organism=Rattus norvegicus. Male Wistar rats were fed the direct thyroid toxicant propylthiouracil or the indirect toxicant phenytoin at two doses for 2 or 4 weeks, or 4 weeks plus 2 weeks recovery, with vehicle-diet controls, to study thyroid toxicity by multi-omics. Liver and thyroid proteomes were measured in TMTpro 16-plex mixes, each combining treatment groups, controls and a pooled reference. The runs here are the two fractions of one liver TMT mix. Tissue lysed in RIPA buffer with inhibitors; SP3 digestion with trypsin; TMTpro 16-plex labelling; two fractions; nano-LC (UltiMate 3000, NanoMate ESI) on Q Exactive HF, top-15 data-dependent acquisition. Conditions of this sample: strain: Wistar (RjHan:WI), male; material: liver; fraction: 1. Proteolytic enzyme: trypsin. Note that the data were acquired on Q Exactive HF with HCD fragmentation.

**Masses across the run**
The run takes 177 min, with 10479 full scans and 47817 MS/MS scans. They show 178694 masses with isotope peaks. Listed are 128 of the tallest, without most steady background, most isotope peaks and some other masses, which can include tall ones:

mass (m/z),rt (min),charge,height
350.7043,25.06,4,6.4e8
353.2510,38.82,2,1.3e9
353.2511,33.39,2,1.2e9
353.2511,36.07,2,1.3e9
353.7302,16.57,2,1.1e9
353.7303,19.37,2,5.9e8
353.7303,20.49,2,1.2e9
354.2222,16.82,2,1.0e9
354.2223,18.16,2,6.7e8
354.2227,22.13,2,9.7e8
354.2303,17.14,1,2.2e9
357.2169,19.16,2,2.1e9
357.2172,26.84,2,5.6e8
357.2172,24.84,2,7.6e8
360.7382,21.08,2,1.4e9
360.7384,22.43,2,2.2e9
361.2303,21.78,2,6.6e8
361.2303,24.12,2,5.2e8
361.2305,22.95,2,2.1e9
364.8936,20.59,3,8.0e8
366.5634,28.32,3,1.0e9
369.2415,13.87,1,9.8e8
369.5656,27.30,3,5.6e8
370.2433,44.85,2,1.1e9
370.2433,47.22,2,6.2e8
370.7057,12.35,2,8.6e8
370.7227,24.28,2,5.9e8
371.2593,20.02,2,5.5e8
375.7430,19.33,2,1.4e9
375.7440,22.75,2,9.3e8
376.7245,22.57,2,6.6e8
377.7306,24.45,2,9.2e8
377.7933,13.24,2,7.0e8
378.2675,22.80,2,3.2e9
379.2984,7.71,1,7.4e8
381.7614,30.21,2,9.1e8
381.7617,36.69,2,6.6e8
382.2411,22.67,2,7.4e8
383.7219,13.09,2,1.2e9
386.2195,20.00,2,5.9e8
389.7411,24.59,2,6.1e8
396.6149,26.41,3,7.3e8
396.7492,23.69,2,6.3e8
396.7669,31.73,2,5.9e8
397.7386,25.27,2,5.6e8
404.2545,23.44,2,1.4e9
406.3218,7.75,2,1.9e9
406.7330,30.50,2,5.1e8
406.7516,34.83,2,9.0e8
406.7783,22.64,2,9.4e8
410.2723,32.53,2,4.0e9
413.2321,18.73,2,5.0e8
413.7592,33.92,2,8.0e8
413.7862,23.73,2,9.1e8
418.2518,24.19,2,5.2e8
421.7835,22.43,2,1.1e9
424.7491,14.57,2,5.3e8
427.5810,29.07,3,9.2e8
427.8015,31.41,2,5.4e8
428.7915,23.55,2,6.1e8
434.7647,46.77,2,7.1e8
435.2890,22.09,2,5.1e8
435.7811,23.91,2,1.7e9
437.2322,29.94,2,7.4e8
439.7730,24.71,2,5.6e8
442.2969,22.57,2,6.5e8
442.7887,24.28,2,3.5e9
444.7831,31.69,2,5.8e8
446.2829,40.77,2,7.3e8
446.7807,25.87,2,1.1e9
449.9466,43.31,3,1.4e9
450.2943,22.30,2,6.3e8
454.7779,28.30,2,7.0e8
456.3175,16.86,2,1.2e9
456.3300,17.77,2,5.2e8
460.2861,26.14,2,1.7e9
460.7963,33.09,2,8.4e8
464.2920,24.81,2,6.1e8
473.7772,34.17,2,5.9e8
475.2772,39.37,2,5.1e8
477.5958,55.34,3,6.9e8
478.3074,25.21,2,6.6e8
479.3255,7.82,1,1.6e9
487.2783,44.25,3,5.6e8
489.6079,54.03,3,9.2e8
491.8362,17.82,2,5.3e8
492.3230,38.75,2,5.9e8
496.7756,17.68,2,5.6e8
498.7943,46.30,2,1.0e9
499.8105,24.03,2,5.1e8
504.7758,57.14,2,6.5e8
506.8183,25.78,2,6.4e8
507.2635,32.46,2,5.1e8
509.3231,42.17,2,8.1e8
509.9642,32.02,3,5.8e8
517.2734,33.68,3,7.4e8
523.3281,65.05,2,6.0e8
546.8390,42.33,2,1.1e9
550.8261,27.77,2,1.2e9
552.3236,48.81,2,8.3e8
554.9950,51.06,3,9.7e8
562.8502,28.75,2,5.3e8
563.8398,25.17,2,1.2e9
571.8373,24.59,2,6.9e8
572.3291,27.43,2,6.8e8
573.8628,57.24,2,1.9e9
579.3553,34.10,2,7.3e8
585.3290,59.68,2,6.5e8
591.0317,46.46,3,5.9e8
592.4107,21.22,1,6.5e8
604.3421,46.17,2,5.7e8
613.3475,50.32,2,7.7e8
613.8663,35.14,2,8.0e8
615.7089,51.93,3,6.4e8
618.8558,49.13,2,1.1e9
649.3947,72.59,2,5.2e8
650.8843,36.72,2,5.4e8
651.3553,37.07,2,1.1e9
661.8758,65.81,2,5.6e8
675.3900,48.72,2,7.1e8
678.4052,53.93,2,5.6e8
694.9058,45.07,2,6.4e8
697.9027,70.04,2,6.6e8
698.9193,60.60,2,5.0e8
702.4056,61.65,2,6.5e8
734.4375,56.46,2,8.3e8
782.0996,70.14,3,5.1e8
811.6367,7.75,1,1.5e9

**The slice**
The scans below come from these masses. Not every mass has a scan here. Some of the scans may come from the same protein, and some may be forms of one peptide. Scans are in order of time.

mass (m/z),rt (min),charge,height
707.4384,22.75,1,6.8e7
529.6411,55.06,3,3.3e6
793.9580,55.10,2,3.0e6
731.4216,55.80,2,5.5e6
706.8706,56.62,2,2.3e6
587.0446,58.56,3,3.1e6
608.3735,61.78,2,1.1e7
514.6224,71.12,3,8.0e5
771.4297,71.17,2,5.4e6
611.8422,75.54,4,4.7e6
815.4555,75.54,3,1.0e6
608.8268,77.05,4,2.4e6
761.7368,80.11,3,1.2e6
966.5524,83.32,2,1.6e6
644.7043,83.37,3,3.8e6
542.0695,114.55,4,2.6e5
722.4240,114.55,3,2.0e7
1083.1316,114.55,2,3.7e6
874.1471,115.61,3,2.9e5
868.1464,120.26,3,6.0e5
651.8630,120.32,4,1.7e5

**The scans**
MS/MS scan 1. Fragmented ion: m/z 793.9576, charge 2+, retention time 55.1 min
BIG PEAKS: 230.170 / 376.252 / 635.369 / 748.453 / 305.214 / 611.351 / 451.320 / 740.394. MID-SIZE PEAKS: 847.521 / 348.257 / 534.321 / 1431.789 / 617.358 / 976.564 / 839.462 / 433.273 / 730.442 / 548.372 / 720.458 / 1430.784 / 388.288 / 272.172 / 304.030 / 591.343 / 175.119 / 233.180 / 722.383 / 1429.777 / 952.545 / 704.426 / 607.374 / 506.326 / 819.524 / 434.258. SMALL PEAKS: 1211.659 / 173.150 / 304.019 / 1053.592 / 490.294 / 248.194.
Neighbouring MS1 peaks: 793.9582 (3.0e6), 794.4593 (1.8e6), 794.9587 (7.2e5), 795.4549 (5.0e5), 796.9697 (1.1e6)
Peak assignments: y1 +K(+304.21) (451.32) | y2 +C(+57.02) (611.35) | y3 +E (740.39) | y4 +V (839.46) | y5 +L (952.55) | y6 +T (1053.59) | y8 +GT (1211.66) | b1 +(+304.21)-A (376.25) | b2 +G (433.27) | b3 +T (534.32) | b4 +T (635.37) | b5 +L (748.45) | b6 +V (847.52) | b7 +E (976.56) | y3-H2O (722.38) | b4-H2O (617.36) | b5-H2O (730.44) | a1 (348.26) | a3 (506.33) | a4 (607.37) | a5 (720.46) | a6 (819.52) | cleaved tag (305.21)
Plausible peptides:
1. (+304.21)-AGTTLVEC(+57.02)K(+304.21) (very high)
Source protein: Probable imidazolonepropionase (Amdhd1, D4AAV1)

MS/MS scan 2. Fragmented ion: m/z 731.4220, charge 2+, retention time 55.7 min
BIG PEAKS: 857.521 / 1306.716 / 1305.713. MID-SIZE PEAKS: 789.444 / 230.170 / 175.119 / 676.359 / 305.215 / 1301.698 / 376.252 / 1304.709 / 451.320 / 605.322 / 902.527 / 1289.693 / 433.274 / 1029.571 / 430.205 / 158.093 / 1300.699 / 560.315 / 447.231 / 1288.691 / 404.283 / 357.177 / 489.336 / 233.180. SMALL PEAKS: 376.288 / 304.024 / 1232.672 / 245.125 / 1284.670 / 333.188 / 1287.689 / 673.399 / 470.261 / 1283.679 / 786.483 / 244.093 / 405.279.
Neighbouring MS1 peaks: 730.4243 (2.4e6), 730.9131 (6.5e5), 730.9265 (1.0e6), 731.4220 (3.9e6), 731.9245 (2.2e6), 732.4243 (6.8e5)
Peak assignments: y1 +R (175.12) | y3 +AS (333.19) | y4 +N (447.23) | y5 +I (560.32) | y6 +I (673.40) | y7 +I (786.48) | y8 +A (857.52) | y10 +GD (1029.57) | b1 +(+304.21)-Q (433.27) | b3 +GD (605.32) | b4 +A (676.36) | b5 +I (789.44) | b6 +I (902.53) | y1-NH3 (158.09) | y2-NH3 (245.13) | y4-NH3 (430.21) | a1 (405.28) | int GDA (244.09) | int GDAI (357.18) | cleaved tag (305.22)
Plausible peptides:
1. (+304.21)-QGDAIIINASR (very high)
Source protein: Probable imidazolonepropionase (Amdhd1, D4AAV1)

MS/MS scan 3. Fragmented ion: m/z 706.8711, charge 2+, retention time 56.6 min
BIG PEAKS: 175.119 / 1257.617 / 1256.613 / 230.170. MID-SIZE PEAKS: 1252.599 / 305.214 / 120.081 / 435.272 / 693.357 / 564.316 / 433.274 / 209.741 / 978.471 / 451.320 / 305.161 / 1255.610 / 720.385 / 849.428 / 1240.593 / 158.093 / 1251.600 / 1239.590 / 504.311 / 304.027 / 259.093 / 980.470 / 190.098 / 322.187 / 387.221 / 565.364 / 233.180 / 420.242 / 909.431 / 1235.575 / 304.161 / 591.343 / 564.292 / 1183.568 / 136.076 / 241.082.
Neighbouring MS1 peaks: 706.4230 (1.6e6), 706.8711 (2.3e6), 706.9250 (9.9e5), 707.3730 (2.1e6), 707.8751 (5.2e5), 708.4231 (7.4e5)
Peak assignments: y1 +R (175.12) | y2 +F (322.19) | y3 +L (435.27) | y4 +E (564.32) | y5 +E (693.36) | y7 +SE (909.43) | y8 +A (980.47) | b1 +(+304.21)-Q (433.27) | b2 +A (504.31) | b3 +S (591.34) | b4 +E (720.39) | b5 +E (849.43) | b6 +E (978.47) | y1-NH3 (158.09) | y2-NH3 (305.16) | int EE-H2O (241.08) | int EE (259.09) | immonium F (120.08) | cleaved tag (305.21)
Plausible peptides:
1. (+304.21)-QASEEELFR (very high)
Source protein: Probable imidazolonepropionase (Amdhd1, D4AAV1)

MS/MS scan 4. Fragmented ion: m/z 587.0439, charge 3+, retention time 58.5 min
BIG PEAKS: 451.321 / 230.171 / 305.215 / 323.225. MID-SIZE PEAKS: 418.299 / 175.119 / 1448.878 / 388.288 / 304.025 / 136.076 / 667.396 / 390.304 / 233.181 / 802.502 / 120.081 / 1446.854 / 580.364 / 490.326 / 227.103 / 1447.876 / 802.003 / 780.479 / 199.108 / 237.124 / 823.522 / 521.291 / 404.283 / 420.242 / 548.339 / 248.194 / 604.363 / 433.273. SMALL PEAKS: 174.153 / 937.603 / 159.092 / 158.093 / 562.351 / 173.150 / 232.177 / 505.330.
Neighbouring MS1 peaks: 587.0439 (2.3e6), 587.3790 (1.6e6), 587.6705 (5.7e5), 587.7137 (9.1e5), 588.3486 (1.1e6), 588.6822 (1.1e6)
Peak assignments: y1 +K(+304.21) (451.32) | y2 +E (580.36) | y3 +S (667.40) | y4 +L (780.48) | b1 +(+304.21)-L (418.30) | b3²⁺ +K(+304.21)E (490.33) | y2-H2O (562.35) | a1 (390.30) | cleaved tag (305.22)
Plausible peptides:
1. (+304.21)-LK(+304.21)ELSEK(+304.21) (high)
Source protein: Probable imidazolonepropionase (Amdhd1, D4AAV1)

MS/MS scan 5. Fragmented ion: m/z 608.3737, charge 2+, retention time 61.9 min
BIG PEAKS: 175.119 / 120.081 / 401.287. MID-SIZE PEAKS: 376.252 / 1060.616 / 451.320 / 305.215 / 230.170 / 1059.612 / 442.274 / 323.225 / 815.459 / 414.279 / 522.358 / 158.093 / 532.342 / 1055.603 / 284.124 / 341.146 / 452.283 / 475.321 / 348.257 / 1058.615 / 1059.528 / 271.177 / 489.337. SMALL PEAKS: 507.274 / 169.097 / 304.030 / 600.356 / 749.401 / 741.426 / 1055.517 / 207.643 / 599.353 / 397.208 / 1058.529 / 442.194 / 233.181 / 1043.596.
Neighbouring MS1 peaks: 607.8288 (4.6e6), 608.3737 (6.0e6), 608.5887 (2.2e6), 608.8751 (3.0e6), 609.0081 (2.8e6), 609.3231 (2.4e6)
Peak assignments: y1 +R (175.12) | y3 +II (401.29) | y7 (741.43) | b1 +(+304.21)-A (376.25) | b2 +V (475.32) | b3 +G (532.34) | b6 +PAD (815.46) | y1-NH3 (158.09) | y2-NH3 (271.18) | a1 (348.26) | int PAD (284.12) | int GPAD (341.15) | int PADI (397.21) | cleaved tag (305.22)
Plausible peptides:
1. (+304.21)-AVGPADIIR (very high)
Source protein: Probable imidazolonepropionase (Amdhd1, D4AAV1)

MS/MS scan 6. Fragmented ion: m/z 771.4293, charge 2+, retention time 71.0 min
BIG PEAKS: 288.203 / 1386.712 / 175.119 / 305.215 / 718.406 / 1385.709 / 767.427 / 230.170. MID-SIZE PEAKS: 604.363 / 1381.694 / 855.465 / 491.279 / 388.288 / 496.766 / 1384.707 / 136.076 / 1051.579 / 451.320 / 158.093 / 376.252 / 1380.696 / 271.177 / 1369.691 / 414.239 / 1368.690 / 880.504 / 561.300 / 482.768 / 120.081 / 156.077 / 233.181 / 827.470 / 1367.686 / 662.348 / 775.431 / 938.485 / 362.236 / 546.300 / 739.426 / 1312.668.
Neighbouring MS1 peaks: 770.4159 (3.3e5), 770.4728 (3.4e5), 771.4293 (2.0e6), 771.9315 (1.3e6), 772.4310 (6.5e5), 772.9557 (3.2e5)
Peak assignments: y1 +R (175.12) | y2 +L (288.20) | y5 +GSE (561.30) | y6 +T (662.35) | y7 +L (775.43) | y9 +LY (1051.58) | b1 +(+304.21)-G (362.24) | b2 +E (491.28) | b3 +L (604.36) | b4 +Y (767.43) | b5 +L (880.50) | y1-NH3 (158.09) | y2-NH3 (271.18) | immonium Y (136.08) | cleaved tag (305.22)
Plausible peptides:
1. (+304.21)-GELYLTGSELR (very high)
Source protein: Probable imidazolonepropionase (Amdhd1, D4AAV1)

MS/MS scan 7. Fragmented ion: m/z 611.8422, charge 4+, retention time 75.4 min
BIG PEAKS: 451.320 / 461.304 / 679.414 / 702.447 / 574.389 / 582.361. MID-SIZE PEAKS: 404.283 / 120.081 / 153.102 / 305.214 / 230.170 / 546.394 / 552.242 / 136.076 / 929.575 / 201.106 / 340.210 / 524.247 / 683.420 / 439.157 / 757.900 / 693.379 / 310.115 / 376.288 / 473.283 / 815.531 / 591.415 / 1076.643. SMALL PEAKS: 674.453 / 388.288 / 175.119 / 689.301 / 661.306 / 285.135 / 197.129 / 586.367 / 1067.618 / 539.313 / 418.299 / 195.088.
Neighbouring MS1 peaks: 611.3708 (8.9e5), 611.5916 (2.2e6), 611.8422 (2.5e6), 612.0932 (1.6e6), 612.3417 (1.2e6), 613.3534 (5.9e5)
Peak assignments: y1 +K(+304.21) (451.32) | y2 +M (582.36) | y3 +P (679.41) | y3²⁺ (340.21) | b1 +(+304.21)-V (404.28) | b2 +G (461.30) | b3 +L (574.39) | b4 +Q (702.45) | b5 +I (815.53) | b6 +N (929.58) | b7 +F (1076.64) | b10²⁺ +HGD (693.38) | b11²⁺ +E (757.90) | a1 (376.29) | a3 (546.39) | a4 (674.45) | int HG (195.09) | int FH (285.14) | int HGD (310.12) | int HGDE (439.16) | immonium F (120.08) | cleaved tag (305.21)
Plausible peptides:
1. (+304.21)-VGLQINFHGDELHPMK(+304.21) as its M+1 isotope (very high)
Source protein: Probable imidazolonepropionase (Amdhd1, D4AAV1)

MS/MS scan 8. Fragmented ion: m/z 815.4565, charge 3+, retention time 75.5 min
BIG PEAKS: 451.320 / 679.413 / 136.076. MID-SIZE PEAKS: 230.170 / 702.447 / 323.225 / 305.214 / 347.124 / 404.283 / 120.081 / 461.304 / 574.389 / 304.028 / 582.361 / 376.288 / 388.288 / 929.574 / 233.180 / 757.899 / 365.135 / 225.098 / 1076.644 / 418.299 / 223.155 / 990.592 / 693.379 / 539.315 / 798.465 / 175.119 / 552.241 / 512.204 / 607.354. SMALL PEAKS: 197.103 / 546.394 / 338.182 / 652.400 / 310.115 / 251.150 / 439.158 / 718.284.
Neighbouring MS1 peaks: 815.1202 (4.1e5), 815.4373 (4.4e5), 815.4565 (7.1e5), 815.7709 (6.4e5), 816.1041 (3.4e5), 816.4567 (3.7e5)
Peak assignments: y1 +K(+304.21) (451.32) | y2 +M (582.36) | y3 +P (679.41) | b1 +(+304.21)-V (404.28) | b2 +G (461.30) | b3 +L (574.39) | b4 +Q (702.45) | b6 +IN (929.57) | b7 +F (1076.64) | b8²⁺ +H (607.35) | b10²⁺ +GD (693.38) | b11²⁺ +E (757.90) | y4-H2O (798.47) | a1 (376.29) | a3 (546.39) | int LH-CO (223.16) | int LH (251.15) | int HGD (310.12) | int HGDE (439.16) | immonium F (120.08) | cleaved tag (305.21)
Plausible peptides:
1. (+304.21)-VGLQINFHGDELHPMK(+304.21) as its M+1 isotope (very high)
Source protein: Probable imidazolonepropionase (Amdhd1, D4AAV1)

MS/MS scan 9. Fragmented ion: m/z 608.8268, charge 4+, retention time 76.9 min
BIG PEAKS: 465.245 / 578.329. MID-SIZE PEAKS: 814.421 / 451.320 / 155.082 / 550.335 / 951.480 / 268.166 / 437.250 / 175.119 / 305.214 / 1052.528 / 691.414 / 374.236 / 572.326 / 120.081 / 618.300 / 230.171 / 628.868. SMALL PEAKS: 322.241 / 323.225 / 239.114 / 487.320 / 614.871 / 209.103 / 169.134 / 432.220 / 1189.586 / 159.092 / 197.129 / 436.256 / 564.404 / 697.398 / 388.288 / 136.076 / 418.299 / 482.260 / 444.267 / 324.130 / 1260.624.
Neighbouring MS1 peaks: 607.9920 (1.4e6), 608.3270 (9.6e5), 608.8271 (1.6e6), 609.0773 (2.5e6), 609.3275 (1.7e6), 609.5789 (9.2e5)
Peak assignments: y1 +R (175.12) | y4 +AGE (432.22) | y5 +W (618.30) | y7 +PV (814.42) | y8 +H (951.48) | y9 +T (1052.53) | y10 +H (1189.59) | y11 +A (1260.62) | b1 +(+304.21)-C(+57.02) (465.25) | b2 +I (578.33) | b3 +L (691.41) | a1 (437.25) | a2 (550.34) | int PG (155.08) | int PV-CO (169.13) | int PV (197.13) | int AH (209.10) | int HT (239.11) | int LPG (268.17) | int DAH (324.13) | int PGLVD (482.26) | immonium W (159.09) | cleaved tag (305.21)
Plausible peptides:
1. (+304.21)-C(+57.02)ILPGLVDAHTHPVWAGER (very high)
Source protein: Probable imidazolonepropionase (Amdhd1, D4AAV1)

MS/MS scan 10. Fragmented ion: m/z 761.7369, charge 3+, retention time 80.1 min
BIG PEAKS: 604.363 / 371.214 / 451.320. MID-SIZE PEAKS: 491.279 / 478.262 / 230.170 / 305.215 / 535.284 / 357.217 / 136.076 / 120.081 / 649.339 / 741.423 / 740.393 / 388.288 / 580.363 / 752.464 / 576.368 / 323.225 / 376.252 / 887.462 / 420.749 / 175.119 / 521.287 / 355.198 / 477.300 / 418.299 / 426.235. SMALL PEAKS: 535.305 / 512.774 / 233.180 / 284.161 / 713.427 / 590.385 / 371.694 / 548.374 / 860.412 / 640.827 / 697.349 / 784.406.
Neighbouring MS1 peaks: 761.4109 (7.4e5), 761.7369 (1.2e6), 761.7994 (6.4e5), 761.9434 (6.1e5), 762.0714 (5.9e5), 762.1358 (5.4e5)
Peak assignments: y1 +K(+304.21) (451.32) | y2 +E (580.36) | y3 +C(+57.02) (740.39) | y4 +F (887.46) | b2 +(+304.21)-GE (491.28) | b3 +L (604.36) | b4 +H (741.42) | b4²⁺ (371.21) | b5²⁺ +V (420.75) | b6²⁺ +D (478.26) | b7²⁺ +N (535.28) | b9²⁺ +ID (649.34) | b9-NH3²⁺ (640.83) | a3 (576.37) | a4 (713.43) | immonium F (120.08) | cleaved tag (305.22)
Plausible peptides:
1. (+304.21)-GELHVDNIDVFC(+57.02)EK(+304.21) (very high)
Source protein: Probable imidazolonepropionase (Amdhd1, D4AAV1)

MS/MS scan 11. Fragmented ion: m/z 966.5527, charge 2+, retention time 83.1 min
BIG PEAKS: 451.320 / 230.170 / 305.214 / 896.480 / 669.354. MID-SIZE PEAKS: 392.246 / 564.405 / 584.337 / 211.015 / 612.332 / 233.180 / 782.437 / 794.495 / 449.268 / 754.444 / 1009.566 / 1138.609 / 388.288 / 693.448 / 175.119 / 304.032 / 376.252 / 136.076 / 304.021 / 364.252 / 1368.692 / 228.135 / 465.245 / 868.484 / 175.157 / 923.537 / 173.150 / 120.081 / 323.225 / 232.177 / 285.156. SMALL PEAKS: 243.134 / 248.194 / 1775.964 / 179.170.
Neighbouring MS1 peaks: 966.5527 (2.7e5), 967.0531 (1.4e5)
Peak assignments: y1 +K(+304.21) (451.32) | y2 +L (564.41) | y3 +E (693.45) | y4 +T (794.50) | y5 +E (923.54) | b1 +(+304.21)-S (392.25) | b2 +G (449.27) | b3 +Y (612.33) | b4 +G (669.35) | b5 +L (782.44) | b6 +N (896.48) | b7 +L (1009.57) | b8 +E (1138.61) | b10 +TE (1368.69) | a1 (364.25) | a3 (584.34) | a5 (754.44) | a6 (868.48) | int LN (228.14) | int LE (243.13) | int GLN (285.16) | immonium Y (136.08) | cleaved tag (305.21)
Plausible peptides:
1. (+304.21)-SGYGLNLETELK(+304.21) (very high)
Source protein: Probable imidazolonepropionase (Amdhd1, D4AAV1)

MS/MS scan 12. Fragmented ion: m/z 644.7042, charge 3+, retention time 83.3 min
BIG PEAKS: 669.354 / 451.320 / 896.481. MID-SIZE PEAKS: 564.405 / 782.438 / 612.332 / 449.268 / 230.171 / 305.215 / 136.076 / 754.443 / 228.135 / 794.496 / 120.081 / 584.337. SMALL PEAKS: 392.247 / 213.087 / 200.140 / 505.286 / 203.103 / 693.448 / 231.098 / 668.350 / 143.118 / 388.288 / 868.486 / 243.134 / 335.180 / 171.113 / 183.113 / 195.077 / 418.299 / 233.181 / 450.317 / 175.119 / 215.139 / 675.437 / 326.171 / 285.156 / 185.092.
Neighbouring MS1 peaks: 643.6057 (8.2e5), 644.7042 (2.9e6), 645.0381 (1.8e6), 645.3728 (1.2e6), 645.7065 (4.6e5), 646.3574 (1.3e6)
The same neutral mass as scan 11, in a different charge state and at about the same time. Recurring here: that scan's b3, b4, b5, b6, y1, y2, y3 and y4.
Peak assignments: y1 +K(+304.21) (451.32) | y2 +L (564.41) | y3 +E (693.45) | y4 +T (794.50) | b1 +(+304.21)-S (392.25) | b2 +G (449.27) | b3 +Y (612.33) | b4 +G (669.35) | b5 +L (782.44) | b6 +N (896.48) | y3-H2O (675.44) | a3 (584.34) | a5 (754.44) | a6 (868.49) | int GL-CO (143.12) | int GL (171.11) | int LN-CO (200.14) | int ET-CO (203.10) | int ET-H2O (213.09) | int LE-CO (215.14) | int LN (228.14) | int ET (231.10) | int LE (243.13) | int GLN (285.16) | immonium Y (136.08) | cleaved tag (305.22)
Plausible peptides:
1. (+304.21)-SGYGLNLETELK(+304.21) (very high)
Source protein: Probable imidazolonepropionase (Amdhd1, D4AAV1)

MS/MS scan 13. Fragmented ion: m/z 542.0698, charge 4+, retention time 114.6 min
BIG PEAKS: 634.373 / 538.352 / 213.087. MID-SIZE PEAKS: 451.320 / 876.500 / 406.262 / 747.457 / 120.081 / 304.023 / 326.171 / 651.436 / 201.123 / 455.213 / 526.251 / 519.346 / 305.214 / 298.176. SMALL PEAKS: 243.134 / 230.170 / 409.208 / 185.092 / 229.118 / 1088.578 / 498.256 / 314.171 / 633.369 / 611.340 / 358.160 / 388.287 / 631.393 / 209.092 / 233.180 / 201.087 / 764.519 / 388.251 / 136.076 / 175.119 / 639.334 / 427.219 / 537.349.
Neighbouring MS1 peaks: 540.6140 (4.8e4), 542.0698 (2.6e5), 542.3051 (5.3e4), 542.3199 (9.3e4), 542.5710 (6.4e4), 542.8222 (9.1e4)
Peak assignments: y1 +K(+304.21) (451.32) | y2 +S (538.35) | y3 +L (651.44) | y4 +L (764.52) | b1 +(+304.21)-T (406.26) | b2 +I (519.35) | b3 +D (634.37) | b4 +I (747.46) | b5 +E (876.50) | b7 +PD (1088.58) | int PD-CO (185.09) | int EA (201.09) | int LS (201.12) | int PD (213.09) | int ID (229.12) | int IE (243.13) | int IEA (314.17) | int PDI (326.17) | int DIE (358.16) | int DIEP (455.21) | int PDIEA (526.25) | int PDIEAL (639.33) | cleaved tag (305.21)
Plausible peptides:
1. (+304.21)-TIDIEPDIEALLSK(+304.21) (very high)
Source protein: Glutathione peroxidase 1 (Gpx1, P04041)

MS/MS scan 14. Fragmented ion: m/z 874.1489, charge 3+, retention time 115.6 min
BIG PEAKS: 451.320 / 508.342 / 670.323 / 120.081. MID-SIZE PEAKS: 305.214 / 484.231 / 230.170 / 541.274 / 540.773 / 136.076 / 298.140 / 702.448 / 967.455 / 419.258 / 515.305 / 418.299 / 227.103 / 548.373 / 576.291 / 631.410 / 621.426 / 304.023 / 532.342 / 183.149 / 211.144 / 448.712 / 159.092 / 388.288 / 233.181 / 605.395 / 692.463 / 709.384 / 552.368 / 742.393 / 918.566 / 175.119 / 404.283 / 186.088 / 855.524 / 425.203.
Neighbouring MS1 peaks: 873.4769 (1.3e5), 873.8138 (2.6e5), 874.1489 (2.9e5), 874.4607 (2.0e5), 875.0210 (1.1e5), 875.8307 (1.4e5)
Peak assignments: y1 +K(+304.21) (451.32) | y2 +G (508.34) | y3 +L (621.43) | y4 +A (692.46) | y5 +Y (855.52) | b3 +(+304.21)-M(+15.99)SM (670.32) | b6 +PEA (967.46) | int PEA (298.14) | immonium Y (136.08) | cleaved tag (305.21)
Plausible peptides:
1. (+304.21)-M(+15.99)SMPEALAAATINAAYALGK(+304.21) as its M+2 isotope (moderate)
2. (+304.21)-MSM(+15.99)PEALAAATINAAYALGK(+304.21) as its M+2 isotope (very low)
The peaks do not settle the modification site.
Source protein: Probable imidazolonepropionase (Amdhd1, D4AAV1)

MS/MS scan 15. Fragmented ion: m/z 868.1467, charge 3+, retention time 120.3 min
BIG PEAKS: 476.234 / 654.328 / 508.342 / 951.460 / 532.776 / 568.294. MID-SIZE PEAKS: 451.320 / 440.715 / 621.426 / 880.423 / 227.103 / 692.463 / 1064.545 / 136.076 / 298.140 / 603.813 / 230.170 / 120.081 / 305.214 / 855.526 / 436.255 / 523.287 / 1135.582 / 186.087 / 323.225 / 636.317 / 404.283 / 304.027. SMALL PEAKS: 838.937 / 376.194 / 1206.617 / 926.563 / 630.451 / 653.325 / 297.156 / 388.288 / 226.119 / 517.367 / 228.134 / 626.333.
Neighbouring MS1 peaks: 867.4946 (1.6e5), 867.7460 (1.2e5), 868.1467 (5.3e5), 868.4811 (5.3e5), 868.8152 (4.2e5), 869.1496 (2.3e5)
Peak assignments: y1 +K(+304.21) (451.32) | y2 +G (508.34) | y3 +L (621.43) | y4 +A (692.46) | y5 +Y (855.53) | y6 +A (926.56) | b1 +(+304.21)-M (436.26) | b2 +S (523.29) | b3 +M (654.33) | b5 +PE (880.42) | b6 +A (951.46) | b7 +L (1064.55) | b8 +A (1135.58) | b9 +A (1206.62) | b3-H2O (636.32) | a3 (626.33) | int NA (186.09) | int PE (227.10) | int IN (228.13) | int PEA (298.14) | immonium Y (136.08) | cleaved tag (305.21)
Plausible peptides:
1. (+304.21)-MSMPEALAAATINAAYALGK(+304.21) (very high)
Source protein: Probable imidazolonepropionase (Amdhd1, D4AAV1)

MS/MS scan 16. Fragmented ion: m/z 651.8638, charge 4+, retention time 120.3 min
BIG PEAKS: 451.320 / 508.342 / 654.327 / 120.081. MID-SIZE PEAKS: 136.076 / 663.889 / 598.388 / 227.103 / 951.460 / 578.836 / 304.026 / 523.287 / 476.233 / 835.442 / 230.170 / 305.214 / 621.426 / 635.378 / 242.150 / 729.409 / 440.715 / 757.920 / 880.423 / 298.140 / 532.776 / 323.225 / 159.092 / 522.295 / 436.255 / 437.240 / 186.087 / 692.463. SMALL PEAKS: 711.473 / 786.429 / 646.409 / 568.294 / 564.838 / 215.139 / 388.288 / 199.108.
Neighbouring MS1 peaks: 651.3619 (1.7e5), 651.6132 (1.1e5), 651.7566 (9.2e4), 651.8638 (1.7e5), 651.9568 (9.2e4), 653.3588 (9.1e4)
Peak assignments: y1 +K(+304.21) (451.32) | y2 +G (508.34) | y3 +L (621.43) | y4 +A (692.46) | b1 +(+304.21)-M (436.26) | b2 +S (523.29) | b3 +M (654.33) | b5 +PE (880.42) | b6 +A (951.46) | int NA (186.09) | int PE-CO (199.11) | int TI (215.14) | int PE (227.10) | int ALG (242.15) | int PEA (298.14) | immonium Y (136.08) | cleaved tag (305.21)
Plausible peptides:
1. (+304.21)-MSMPEALAAATINAAYALGK(+304.21) as its M+2 isotope (high)
Source protein: Probable imidazolonepropionase (Amdhd1, D4AAV1)

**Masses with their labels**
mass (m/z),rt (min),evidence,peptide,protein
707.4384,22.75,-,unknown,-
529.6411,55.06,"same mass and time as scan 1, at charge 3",(+304.21)-AGTTLVEC(+57.02)K(+304.21),Amdhd1
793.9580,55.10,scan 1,(+304.21)-AGTTLVEC(+57.02)K(+304.21),Amdhd1
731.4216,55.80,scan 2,(+304.21)-QGDAIIINASR,Amdhd1
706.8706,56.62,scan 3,(+304.21)-QASEEELFR,Amdhd1
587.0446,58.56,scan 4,(+304.21)-LK(+304.21)ELSEK(+304.21),Amdhd1
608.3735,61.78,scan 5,(+304.21)-AVGPADIIR,Amdhd1
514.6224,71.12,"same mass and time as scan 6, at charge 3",(+304.21)-GELYLTGSELR,Amdhd1
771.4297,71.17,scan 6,(+304.21)-GELYLTGSELR,Amdhd1
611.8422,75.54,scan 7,(+304.21)-VGLQINFHGDELHPMK(+304.21) as its M+1 isotope,Amdhd1
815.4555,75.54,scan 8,(+304.21)-VGLQINFHGDELHPMK(+304.21) as its M+1 isotope,Amdhd1
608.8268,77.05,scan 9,(+304.21)-C(+57.02)ILPGLVDAHTHPVWAGER,Amdhd1
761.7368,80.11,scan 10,(+304.21)-GELHVDNIDVFC(+57.02)EK(+304.21),Amdhd1
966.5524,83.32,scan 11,(+304.21)-SGYGLNLETELK(+304.21),Amdhd1
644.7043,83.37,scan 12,(+304.21)-SGYGLNLETELK(+304.21),Amdhd1
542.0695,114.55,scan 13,(+304.21)-TIDIEPDIEALLSK(+304.21),Gpx1
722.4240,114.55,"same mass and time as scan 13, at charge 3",(+304.21)-TIDIEPDIEALLSK(+304.21),Gpx1
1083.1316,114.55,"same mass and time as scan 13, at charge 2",(+304.21)-TIDIEPDIEALLSK(+304.21),Gpx1
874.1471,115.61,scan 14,(+304.21)-M(+15.99)SMPEALAAATINAAYALGK(+304.21) as its M+2 isotope (site uncertain),Amdhd1
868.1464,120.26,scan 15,(+304.21)-MSMPEALAAATINAAYALGK(+304.21),Amdhd1
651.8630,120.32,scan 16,(+304.21)-MSMPEALAAATINAAYALGK(+304.21) as its M+2 isotope,Amdhd1

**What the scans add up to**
- Scans 1, 2, 3, 4, 5, 6, 7, 8, 9, 10, 11, 12, 14, 15 and 16: 11 peptides of Probable imidazolonepropionase (Amdhd1, D4AAV1). These scans cover residues 107-117, 137-145, 163-181, 213-221, 233-253, 300-320, 338-353, 442-461 and 473-483 of its 511 residues.